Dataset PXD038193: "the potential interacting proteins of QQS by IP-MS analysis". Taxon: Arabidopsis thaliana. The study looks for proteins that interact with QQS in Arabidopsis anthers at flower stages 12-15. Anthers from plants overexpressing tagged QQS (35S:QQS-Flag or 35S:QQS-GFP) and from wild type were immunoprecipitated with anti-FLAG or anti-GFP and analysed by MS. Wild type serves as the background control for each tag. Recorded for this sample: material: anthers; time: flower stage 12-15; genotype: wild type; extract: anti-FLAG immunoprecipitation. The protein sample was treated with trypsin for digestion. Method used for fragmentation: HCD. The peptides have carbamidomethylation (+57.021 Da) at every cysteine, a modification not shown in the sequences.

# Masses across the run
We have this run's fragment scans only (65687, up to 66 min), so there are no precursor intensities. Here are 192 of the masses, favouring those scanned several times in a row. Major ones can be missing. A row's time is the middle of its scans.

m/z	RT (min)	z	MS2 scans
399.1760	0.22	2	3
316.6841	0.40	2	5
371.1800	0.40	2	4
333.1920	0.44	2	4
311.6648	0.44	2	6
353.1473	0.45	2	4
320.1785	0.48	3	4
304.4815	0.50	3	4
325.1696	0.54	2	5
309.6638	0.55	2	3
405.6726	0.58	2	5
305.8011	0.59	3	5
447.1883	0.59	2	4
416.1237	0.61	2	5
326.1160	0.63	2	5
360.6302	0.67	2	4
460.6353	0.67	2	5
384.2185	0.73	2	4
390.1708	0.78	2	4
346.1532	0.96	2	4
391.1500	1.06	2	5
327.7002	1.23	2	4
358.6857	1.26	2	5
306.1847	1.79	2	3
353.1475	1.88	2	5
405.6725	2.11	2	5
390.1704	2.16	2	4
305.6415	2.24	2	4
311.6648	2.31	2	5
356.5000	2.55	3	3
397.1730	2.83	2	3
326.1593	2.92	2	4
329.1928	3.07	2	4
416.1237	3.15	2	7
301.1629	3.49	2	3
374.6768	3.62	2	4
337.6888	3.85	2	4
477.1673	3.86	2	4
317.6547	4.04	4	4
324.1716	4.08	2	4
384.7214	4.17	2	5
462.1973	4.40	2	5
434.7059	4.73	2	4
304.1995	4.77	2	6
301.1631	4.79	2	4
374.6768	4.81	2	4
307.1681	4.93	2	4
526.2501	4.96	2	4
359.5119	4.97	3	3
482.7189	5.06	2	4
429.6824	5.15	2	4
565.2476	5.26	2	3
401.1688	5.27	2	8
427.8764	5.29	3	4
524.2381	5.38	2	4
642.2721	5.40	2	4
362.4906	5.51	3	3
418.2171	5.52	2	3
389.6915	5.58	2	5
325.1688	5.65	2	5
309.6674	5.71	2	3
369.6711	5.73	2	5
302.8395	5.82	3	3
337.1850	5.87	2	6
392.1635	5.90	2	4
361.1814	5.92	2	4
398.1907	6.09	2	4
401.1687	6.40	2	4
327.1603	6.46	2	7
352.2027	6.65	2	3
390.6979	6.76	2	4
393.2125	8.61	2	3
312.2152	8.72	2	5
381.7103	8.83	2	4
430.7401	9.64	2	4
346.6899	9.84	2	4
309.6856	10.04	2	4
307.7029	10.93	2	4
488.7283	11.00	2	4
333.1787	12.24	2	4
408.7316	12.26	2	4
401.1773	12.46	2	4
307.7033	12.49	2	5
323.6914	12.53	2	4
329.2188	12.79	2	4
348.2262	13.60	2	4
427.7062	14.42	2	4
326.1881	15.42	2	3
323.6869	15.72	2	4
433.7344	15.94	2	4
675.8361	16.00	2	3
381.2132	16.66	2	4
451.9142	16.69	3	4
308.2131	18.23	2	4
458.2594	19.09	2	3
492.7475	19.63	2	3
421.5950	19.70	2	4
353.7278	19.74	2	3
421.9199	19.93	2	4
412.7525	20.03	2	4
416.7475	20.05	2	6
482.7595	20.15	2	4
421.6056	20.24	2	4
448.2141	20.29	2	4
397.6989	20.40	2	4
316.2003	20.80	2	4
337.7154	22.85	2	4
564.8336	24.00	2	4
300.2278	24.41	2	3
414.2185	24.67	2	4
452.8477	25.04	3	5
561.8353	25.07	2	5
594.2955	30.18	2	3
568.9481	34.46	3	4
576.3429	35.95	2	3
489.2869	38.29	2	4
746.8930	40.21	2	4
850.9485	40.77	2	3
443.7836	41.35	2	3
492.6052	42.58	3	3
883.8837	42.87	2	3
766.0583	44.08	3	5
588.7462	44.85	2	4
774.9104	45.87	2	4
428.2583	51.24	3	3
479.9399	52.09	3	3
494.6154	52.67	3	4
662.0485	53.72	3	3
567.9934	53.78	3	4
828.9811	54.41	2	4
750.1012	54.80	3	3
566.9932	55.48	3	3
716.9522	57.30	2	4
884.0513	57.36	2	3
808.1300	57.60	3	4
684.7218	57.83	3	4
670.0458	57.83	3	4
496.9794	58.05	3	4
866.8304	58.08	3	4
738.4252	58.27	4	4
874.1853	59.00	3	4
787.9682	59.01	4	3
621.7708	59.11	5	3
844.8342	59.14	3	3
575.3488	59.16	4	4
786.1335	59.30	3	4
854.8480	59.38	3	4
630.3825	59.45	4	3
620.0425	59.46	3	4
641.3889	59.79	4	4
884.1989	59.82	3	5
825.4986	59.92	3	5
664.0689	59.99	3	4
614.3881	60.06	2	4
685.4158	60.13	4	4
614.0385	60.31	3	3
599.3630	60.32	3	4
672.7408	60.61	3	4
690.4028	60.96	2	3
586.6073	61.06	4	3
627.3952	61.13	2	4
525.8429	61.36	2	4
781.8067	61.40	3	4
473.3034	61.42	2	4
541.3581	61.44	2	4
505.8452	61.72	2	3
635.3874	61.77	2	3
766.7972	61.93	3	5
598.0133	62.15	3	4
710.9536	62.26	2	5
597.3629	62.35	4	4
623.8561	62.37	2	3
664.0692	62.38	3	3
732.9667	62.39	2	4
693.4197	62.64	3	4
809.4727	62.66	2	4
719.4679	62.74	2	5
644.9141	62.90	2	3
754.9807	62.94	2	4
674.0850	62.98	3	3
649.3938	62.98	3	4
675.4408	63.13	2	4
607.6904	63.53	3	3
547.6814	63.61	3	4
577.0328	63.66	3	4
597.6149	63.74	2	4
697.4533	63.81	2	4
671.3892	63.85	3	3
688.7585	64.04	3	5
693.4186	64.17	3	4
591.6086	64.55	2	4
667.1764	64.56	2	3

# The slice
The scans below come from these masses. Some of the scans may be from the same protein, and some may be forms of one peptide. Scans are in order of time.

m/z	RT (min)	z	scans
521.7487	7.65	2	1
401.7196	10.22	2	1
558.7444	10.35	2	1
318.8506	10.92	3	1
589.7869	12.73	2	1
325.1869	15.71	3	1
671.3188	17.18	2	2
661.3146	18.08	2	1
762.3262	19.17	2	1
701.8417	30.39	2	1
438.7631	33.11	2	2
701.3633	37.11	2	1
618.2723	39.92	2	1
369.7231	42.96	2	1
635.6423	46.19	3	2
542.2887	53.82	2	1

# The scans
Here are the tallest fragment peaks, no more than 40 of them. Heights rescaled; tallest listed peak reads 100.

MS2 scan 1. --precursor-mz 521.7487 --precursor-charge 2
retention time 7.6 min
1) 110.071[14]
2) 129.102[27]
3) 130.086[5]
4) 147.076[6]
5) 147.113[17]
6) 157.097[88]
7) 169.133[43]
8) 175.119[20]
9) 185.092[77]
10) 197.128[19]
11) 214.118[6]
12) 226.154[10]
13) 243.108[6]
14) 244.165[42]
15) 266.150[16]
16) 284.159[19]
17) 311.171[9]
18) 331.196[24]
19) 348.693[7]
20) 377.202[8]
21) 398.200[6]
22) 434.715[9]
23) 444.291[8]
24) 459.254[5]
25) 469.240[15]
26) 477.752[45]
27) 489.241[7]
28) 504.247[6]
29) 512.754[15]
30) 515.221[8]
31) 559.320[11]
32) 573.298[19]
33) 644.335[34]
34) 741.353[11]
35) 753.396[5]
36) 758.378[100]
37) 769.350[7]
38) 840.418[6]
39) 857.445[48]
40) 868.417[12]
Identified fragments: 110.071 = imm. H | 147.076 = a2 | 175.119 = y1 | 348.693 = y6²⁺ | 377.202 = y7²⁺ | 434.715 = y8²⁺ | 444.291 = y4 | 559.320 = y5 | 753.396 = y7 | 868.417 = y8
Top hit: SSDGHDGIVR
Reliability: 0.90
Could also be: none found
From: Delta-aminolevulinic acid dehydratase 1, chloroplastic (HEMB1, Q9SFH9)

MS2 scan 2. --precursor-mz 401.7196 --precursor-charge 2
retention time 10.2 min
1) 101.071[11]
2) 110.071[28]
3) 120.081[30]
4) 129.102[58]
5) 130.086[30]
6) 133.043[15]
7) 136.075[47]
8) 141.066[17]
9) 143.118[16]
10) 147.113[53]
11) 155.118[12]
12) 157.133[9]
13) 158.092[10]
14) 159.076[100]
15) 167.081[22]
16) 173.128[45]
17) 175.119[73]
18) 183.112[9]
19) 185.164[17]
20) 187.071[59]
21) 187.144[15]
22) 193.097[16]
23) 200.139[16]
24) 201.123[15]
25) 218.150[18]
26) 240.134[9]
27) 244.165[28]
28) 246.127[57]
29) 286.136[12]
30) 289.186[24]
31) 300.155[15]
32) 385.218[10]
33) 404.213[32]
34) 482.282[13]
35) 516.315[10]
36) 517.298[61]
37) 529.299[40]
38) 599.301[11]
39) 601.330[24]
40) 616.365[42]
Identified fragments: 129.102 = y1-H2O | 130.086 = y1-NH3 | 147.113 = y1 | 159.076 = a2 | 187.071 = b2 | 200.139 = y2-H2O | 201.123 = y2-NH3 | 218.150 = y2 | 286.136 = b3 | 289.186 = y3 | 300.155 = int IDA | 404.213 = y4 | 517.298 = y5 | 616.365 = y6
Top hit: DAVIDAAK
Reliability: 0.99
Could also be: none found
From: Biotin synthase, mitochondrial (BIO2, P54967)

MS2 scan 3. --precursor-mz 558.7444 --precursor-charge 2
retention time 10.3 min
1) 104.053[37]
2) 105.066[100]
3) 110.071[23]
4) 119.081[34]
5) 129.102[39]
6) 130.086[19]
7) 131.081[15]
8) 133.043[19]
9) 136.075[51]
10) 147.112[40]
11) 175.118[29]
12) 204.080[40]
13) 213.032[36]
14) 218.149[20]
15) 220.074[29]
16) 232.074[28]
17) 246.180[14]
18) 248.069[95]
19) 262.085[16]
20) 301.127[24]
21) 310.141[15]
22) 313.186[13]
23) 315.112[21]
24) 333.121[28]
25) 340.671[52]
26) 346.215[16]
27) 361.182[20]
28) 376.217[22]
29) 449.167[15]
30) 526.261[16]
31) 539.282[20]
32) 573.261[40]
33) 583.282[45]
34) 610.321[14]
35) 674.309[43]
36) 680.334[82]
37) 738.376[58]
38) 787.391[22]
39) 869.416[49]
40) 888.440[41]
Identified fragments: 104.053 = imm. M | 129.102 = y1-H2O | 130.086 = y1-NH3 | 133.043 = imm. C(cam) | 136.075 = imm. Y | 147.112 = y1 | 218.149 = y2 | 220.074 = a2 | 248.069 = b2 | 361.182 = y8-NH3²⁺ | 376.217 = y4 | 539.282 = y5 | 610.321 = y6 | 738.376 = y8 | 869.416 = y9
Top hit: SCMGAAYGTAK
Reliability: 0.99
Could also be: none found
From: V-type proton ATPase subunit c2 (VHA-c2, P59228) (or a close relative)

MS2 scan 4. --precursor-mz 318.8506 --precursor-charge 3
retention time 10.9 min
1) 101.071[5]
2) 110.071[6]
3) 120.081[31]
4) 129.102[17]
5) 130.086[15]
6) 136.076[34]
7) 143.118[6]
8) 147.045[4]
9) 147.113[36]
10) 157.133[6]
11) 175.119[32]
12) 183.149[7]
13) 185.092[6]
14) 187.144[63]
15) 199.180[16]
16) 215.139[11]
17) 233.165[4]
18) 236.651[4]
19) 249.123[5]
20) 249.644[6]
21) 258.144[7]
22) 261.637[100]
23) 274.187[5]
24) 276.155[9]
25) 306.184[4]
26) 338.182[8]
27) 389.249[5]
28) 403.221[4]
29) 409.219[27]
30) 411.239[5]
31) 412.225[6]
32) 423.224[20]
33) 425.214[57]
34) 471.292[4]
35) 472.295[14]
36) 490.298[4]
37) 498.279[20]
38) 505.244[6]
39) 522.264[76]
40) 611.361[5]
Identified fragments: 110.071 = imm. H | 175.119 = y1 | 215.139 = a2 | 249.644 = y4²⁺ | 274.187 = y2 | 306.184 = y5²⁺ | 411.239 = y3 | 412.225 = y7-H2O²⁺ | 498.279 = y4 | 611.361 = y5
Top hit: LETLSHVR
Reliability: 0.90
Could also be: none found
From: Biotin synthase, mitochondrial (BIO2, P54967)

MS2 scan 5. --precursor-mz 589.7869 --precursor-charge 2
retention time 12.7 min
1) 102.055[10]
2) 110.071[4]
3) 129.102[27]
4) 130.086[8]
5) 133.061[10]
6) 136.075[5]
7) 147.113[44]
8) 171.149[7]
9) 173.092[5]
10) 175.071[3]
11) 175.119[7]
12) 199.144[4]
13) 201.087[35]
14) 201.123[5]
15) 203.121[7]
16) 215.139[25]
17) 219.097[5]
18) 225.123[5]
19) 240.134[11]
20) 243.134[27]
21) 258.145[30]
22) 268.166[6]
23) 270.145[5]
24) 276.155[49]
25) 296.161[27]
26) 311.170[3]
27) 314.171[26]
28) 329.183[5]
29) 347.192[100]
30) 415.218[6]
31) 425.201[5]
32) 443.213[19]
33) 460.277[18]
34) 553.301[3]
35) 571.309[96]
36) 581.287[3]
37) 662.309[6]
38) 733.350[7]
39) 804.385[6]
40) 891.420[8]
Identified fragments: 102.055 = imm. E | 175.071 = b2 | 175.119 = y1 | 270.145 = b3-H2O | 662.309 = y6 | 733.350 = y7 | 891.420 = y9
Top hit: SSLSAASAEAER
Reliability: 0.90
Could also be: none found
From: Biotin synthase, mitochondrial (BIO2, P54967)

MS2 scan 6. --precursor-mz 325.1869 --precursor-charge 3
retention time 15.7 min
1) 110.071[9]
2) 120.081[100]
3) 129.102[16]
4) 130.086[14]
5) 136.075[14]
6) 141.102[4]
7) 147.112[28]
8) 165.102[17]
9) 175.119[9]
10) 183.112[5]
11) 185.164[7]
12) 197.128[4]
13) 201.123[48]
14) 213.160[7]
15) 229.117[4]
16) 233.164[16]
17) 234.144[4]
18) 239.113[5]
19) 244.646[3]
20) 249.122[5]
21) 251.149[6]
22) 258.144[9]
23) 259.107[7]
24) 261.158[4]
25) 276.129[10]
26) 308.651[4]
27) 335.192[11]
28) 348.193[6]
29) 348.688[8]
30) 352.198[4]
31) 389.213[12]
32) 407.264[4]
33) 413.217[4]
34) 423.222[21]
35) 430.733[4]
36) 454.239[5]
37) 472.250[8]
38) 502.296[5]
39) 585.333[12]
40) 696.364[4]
Identified fragments: 110.071 = imm. H | 120.081 = imm. F | 129.102 = y1-H2O | 130.086 = y1-NH3 | 147.112 = y1 | 233.164 = a2 | 234.144 = y2 | 239.113 = int HT | 251.149 = int IH | 261.158 = b2 | 335.192 = y3 | 348.193 = y6-H2O²⁺ | 348.688 = y6-NH3²⁺ | 352.198 = int IHT | 389.213 = b3 | 430.733 = y7²⁺ | 454.239 = y4-H2O | 472.250 = y4 | 502.296 = b4 | 585.333 = y5 | 696.364 = y6-NH3
Top hit: IFQIHTSK
Reliability: 0.99
Could also be: none found
From: 26S proteasome regulatory subunit 4 homolog A (RPT2A, Q9SZD4) (or a close relative)

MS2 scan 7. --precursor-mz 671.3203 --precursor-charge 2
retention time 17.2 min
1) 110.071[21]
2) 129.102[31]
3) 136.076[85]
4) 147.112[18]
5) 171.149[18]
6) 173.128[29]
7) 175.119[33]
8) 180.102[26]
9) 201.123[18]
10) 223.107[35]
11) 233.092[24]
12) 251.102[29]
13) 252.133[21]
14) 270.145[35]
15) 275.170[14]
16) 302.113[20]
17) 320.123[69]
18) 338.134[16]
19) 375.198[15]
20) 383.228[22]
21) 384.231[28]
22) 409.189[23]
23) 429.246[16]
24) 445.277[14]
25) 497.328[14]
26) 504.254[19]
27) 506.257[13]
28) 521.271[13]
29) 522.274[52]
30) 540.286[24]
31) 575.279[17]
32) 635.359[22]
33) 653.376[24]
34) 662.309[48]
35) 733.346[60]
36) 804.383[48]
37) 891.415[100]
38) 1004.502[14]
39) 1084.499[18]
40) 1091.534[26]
Compared with scan 5, this peptide measures about 163.07 Da heavier. The peaks in common include scan 5's y1, y6, y7 and y9. Moved by the same mass: scan 5's b2 to 338.134 (b3 here).
Identified fragments: 136.076 = imm. Y | 173.128 = int SL-CO | 175.119 = y1 | 201.123 = int SL | 223.107 = a2 | 233.092 = b2-H2O | 251.102 = b2 | 320.123 = b3-H2O | 338.134 = b3 | 375.198 = y3 | 575.279 = y5 | 662.309 = y6 | 733.346 = y7 | 804.383 = y8 | 891.415 = y9 | 1004.502 = y10 | 1091.534 = y11
Top hit: YSSLSAASAEAER
Reliability: 0.99
Could also be: none found
From: Biotin synthase, mitochondrial (BIO2, P54967)

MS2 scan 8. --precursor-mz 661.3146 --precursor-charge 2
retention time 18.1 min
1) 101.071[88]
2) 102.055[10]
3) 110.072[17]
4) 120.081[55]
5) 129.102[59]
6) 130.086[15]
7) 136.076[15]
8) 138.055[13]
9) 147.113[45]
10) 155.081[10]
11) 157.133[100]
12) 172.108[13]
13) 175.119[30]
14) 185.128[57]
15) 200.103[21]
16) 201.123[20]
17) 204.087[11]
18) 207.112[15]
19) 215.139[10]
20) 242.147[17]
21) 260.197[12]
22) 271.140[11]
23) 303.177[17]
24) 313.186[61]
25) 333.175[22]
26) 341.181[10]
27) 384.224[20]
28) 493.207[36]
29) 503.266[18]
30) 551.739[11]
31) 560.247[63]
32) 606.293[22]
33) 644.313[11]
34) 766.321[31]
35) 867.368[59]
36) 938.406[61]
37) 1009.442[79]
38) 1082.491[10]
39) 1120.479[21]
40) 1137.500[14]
Identified fragments: 101.071 = imm. Q | 102.055 = imm. E | 129.102 = y1-H2O | 130.086 = y1-NH3 | 147.113 = y1 | 157.133 = a2 | 172.108 = int QA-CO | 185.128 = b2 | 200.103 = int QA | 242.147 = int LQ | 271.140 = int QAA | 313.186 = b3 | 333.175 = y3 | 384.224 = b4 | 493.207 = y4 | 560.247 = y10-H2O²⁺ | 606.293 = y5 | 766.321 = y6 | 867.368 = y7 | 938.406 = y8 | 1009.442 = y9 | 1120.479 = y10-NH3 | 1137.500 = y10
Top hit: ALQAATCLCGEK
Reliability: 0.99
Could also be: none found
From: Delta-aminolevulinic acid dehydratase 1, chloroplastic (HEMB1, Q9SFH9)

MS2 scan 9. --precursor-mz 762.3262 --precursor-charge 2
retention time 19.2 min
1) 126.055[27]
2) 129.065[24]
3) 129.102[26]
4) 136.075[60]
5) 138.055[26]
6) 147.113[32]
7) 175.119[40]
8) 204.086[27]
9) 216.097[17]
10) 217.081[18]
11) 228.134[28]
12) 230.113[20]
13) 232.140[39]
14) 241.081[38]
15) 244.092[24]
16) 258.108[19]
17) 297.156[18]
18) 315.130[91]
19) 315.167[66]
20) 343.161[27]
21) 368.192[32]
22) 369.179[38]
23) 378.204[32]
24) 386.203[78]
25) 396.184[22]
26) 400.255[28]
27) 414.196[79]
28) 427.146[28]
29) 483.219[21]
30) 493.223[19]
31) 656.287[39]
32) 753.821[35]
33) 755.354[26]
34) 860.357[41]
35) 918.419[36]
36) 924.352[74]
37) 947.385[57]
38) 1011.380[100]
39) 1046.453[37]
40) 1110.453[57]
Identified fragments: 129.065 = b2 | 175.119 = y1 | 232.140 = y2 | 244.092 = int GAD | 315.130 = b4 | 343.161 = int GADV | 386.203 = a5 | 396.184 = b5-H2O | 414.196 = b5 | 860.357 = y8-CH4SO | 924.352 = y8 | 947.385 = y9-CH4SO | 1011.380 = y9 | 1046.453 = b11 | 1110.453 = y10
Top hit: AGADVVSPSDM(ox)MDGR
Reliability: 0.55
Could also be: AGADVVSPSDMM(ox)DGR (prob. 0.45)
The doubt is over which residue is modified.
From: Delta-aminolevulinic acid dehydratase 1, chloroplastic (HEMB1, Q9SFH9)

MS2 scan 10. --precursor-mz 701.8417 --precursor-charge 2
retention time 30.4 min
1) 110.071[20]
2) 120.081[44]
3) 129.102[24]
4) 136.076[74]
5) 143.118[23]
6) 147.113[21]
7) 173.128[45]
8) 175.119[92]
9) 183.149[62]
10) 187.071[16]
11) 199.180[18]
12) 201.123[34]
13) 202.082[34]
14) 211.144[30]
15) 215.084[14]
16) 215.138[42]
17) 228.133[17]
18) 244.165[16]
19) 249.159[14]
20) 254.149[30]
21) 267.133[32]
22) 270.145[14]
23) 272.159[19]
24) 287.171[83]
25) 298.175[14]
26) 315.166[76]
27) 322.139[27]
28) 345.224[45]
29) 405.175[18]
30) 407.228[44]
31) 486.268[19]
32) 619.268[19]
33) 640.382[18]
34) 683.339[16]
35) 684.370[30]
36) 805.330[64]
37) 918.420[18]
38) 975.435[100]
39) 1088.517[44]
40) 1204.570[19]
Identified fragments: 175.119 = y1 | 202.082 = b3 | 228.133 = int GGI | 287.171 = a4 | 315.166 = b4 | 619.268 = y5 | 805.330 = y7 | 918.420 = y8 | 975.435 = y9 | 1088.517 = y10
Top hit: SGGIIGLGEAEEDR
Reliability: 0.99
Could also be: none found
From: Biotin synthase, mitochondrial (BIO2, P54967)

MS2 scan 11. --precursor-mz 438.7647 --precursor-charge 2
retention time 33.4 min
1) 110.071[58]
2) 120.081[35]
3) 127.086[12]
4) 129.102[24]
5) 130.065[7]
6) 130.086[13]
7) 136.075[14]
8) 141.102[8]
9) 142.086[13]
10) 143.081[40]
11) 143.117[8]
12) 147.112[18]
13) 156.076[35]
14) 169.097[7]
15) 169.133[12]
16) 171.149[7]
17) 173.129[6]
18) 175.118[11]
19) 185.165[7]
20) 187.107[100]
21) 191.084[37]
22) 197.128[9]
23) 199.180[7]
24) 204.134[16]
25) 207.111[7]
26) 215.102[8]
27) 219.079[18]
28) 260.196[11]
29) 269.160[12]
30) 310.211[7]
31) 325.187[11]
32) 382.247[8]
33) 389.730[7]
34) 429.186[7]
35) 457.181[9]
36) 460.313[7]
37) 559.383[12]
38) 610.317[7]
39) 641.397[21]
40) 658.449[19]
Identified fragments: 129.102 = y1-H2O | 130.086 = y1-NH3 | 147.112 = y1 | 191.084 = a2 | 219.079 = b2 | 260.196 = y2 | 460.313 = y4 | 559.383 = y5 | 658.449 = y6
Top hit: SMVVSILK
Reliability: 0.99
Could also be: none found
From: Cytochrome P450 98A8 (CYP98A8, Q9CA61)

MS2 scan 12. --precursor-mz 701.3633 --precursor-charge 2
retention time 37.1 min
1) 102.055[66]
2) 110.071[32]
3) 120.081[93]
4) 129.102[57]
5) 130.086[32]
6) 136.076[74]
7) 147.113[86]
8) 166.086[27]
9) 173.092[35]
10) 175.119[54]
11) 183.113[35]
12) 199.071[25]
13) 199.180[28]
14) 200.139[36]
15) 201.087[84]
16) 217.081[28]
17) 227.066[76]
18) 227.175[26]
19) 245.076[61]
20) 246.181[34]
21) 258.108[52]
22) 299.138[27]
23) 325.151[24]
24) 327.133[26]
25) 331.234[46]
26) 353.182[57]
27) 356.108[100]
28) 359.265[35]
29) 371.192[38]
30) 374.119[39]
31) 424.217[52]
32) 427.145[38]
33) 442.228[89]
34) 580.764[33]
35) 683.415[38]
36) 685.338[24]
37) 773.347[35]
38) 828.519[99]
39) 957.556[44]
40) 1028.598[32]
Identified fragments: 102.055 = a1 | 129.102 = y1-H2O | 130.086 = y1-NH3 | 147.113 = y1 | 173.092 = int EA-CO | 199.180 = int IL-CO | 201.087 = int EA | 217.081 = a2 | 227.066 = b2-H2O | 227.175 = int IL | 245.076 = b2 | 246.181 = y2 | 258.108 = int AEG | 356.108 = b3-H2O | 359.265 = y3 | 374.119 = b3 | 427.145 = b4-H2O | 828.519 = y8 | 957.556 = y9 | 1028.598 = y10
Top hit: EDEAEGADILLVK
Reliability: 0.99
Could also be: none found
From: Delta-aminolevulinic acid dehydratase 1, chloroplastic (HEMB1, Q9SFH9)

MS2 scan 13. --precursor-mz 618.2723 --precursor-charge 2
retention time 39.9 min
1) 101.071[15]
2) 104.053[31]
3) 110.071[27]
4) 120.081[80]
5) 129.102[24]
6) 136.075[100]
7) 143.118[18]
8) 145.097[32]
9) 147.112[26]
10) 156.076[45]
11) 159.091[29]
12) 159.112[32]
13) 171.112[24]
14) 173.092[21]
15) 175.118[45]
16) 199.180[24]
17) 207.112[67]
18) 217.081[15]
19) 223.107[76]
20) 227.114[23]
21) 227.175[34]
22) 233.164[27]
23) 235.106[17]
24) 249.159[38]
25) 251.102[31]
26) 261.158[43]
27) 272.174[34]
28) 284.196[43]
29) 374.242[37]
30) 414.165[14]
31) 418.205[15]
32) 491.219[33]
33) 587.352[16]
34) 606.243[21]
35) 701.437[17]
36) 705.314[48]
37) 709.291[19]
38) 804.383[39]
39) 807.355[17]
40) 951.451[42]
Identified fragments: 110.071 = imm. H | 120.081 = imm. F | 136.075 = imm. Y | 156.076 = y1 | 223.107 = a2 | 227.114 = y2 | 251.102 = b2 | 414.165 = b3 | 709.291 = y6
Top hit: SYYLFDGYAH
Reliability: 0.65
Could also be: none found
From: V-type proton ATPase subunit c2 (VHA-c2, P59228) (or a close relative), if the peptide is right

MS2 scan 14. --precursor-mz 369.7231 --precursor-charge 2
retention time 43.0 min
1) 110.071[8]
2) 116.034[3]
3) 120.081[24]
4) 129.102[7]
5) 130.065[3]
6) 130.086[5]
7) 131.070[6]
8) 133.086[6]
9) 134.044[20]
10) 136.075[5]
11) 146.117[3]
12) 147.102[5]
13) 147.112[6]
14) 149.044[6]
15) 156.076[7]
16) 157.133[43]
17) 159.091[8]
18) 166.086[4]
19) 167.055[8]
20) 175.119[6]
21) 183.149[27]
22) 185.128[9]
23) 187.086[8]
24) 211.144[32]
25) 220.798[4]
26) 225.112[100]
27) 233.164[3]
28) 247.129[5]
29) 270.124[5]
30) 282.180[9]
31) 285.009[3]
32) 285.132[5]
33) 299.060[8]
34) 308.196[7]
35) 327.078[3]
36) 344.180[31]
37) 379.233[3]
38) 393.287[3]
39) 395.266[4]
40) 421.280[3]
Identified fragments: 116.034 = y1-H2O | 134.044 = y1 | 157.133 = a2 | 185.128 = b2 | 247.129 = y2 | 282.180 = b3 | 308.196 = int PLP | 344.180 = y3 | 395.266 = b4 | 421.280 = int IPLP
Top hit: AIPLPLD
Reliability: 0.98
Could also be: none found
From: Cytochrome P450 98A8 (CYP98A8, Q9CA61)

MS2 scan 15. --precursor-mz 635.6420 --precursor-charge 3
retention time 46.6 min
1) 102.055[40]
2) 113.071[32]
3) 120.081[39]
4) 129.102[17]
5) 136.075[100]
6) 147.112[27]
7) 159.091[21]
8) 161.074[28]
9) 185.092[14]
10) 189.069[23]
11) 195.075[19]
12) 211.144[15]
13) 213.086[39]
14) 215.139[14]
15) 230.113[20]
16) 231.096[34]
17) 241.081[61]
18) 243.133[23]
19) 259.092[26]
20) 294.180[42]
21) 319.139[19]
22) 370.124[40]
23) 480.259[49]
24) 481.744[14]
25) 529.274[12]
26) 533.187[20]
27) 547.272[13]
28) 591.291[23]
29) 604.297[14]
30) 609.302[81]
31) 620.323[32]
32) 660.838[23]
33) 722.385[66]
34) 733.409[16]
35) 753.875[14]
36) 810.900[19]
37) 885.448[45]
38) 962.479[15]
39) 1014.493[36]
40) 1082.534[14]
Identified fragments: 102.055 = imm. E | 120.081 = imm. F | 136.075 = imm. Y | 159.091 = imm. W | 185.092 = a2 | 195.075 = b2-H2O | 213.086 = b2 | 547.272 = y8²⁺ | 604.297 = y9²⁺ | 660.838 = y10²⁺ | 753.875 = y11²⁺ | 810.900 = y12²⁺
Top hit: DPANWINPYEFRPER selected as M+1
Reliability: 0.90
Could also be: none found
From: Cytochrome P450 98A8 (CYP98A8, Q9CA61)

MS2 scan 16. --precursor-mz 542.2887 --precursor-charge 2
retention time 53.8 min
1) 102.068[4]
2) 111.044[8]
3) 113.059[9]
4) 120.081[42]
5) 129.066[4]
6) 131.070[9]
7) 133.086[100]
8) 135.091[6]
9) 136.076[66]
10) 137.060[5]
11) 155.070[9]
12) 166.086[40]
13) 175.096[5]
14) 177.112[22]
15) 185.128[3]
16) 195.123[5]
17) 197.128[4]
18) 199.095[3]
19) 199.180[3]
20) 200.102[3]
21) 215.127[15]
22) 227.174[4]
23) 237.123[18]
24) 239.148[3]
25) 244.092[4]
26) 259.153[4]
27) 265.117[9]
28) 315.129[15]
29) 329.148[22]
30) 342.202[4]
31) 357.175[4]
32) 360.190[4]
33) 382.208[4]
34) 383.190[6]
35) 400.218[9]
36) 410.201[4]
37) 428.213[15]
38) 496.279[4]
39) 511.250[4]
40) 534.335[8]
Identified fragments: 120.081 = imm. F | 129.066 = b2 | 136.076 = imm. Y | 166.086 = y1 | 199.180 = int II-CO | 200.102 = b3 | 227.174 = int II | 237.123 = int TY-CO | 244.092 = int GAD | 265.117 = int TY | 315.129 = b4 | 329.148 = y2 | 342.202 = int DII | 357.175 = int GADI | 400.218 = a5 | 410.201 = b5-H2O | 428.213 = b5
Top hit: AGADIILTYF
Reliability: 0.98
Could also be: none found
From: Delta-aminolevulinic acid dehydratase 1, chloroplastic (HEMB1, Q9SFH9) (or a close relative)

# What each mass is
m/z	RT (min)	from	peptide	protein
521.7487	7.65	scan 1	SSDGHDGIVR	HEMB1
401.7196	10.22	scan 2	DAVIDAAK	BIO2
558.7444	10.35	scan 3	SCMGAAYGTAK	VHA-c2 (or a close relative)
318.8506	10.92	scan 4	LETLSHVR	BIO2
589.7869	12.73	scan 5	SSLSAASAEAER	BIO2
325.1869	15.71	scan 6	IFQIHTSK	RPT2A (or a close relative)
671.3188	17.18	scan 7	YSSLSAASAEAER	BIO2
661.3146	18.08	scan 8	ALQAATCLCGEK	HEMB1
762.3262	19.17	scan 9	AGADVVSPSDM(ox)MDGR (site uncertain)	HEMB1
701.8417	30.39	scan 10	SGGIIGLGEAEEDR	BIO2
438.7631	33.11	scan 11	SMVVSILK	CYP98A8
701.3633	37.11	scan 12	EDEAEGADILLVK	HEMB1
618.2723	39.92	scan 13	SYYLFDGYAH (uncertain)	VHA-c2 (or a close relative), if the peptide is right
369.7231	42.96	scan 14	AIPLPLD	CYP98A8
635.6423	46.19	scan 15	DPANWINPYEFRPER selected as M+1	CYP98A8
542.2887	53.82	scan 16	AGADIILTYF	HEMB1 (or a close relative)

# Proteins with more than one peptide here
- Scans 1, 8, 9, 12 and 16: 5 peptides of Delta-aminolevulinic acid dehydratase 1, chloroplastic (HEMB1, Q9SFH9). These scans cover residues 227-236, 260-274, 339-351 and 408-429 of its 430 residues. 1 of the peptides could also come from a close relative.
- Scans 2, 4, 5, 7 and 10: 5 peptides of Biotin synthase, mitochondrial (BIO2, P54967). These scans cover residues 26-38, 120-127, 217-224 and 232-245 of its 378 residues.
- Scans 11, 14 and 15: 3 peptides of Cytochrome P450 98A8 (CYP98A8, Q9CA61). These scans cover residues 146-153, 392-406 and 491-497 of its 497 residues.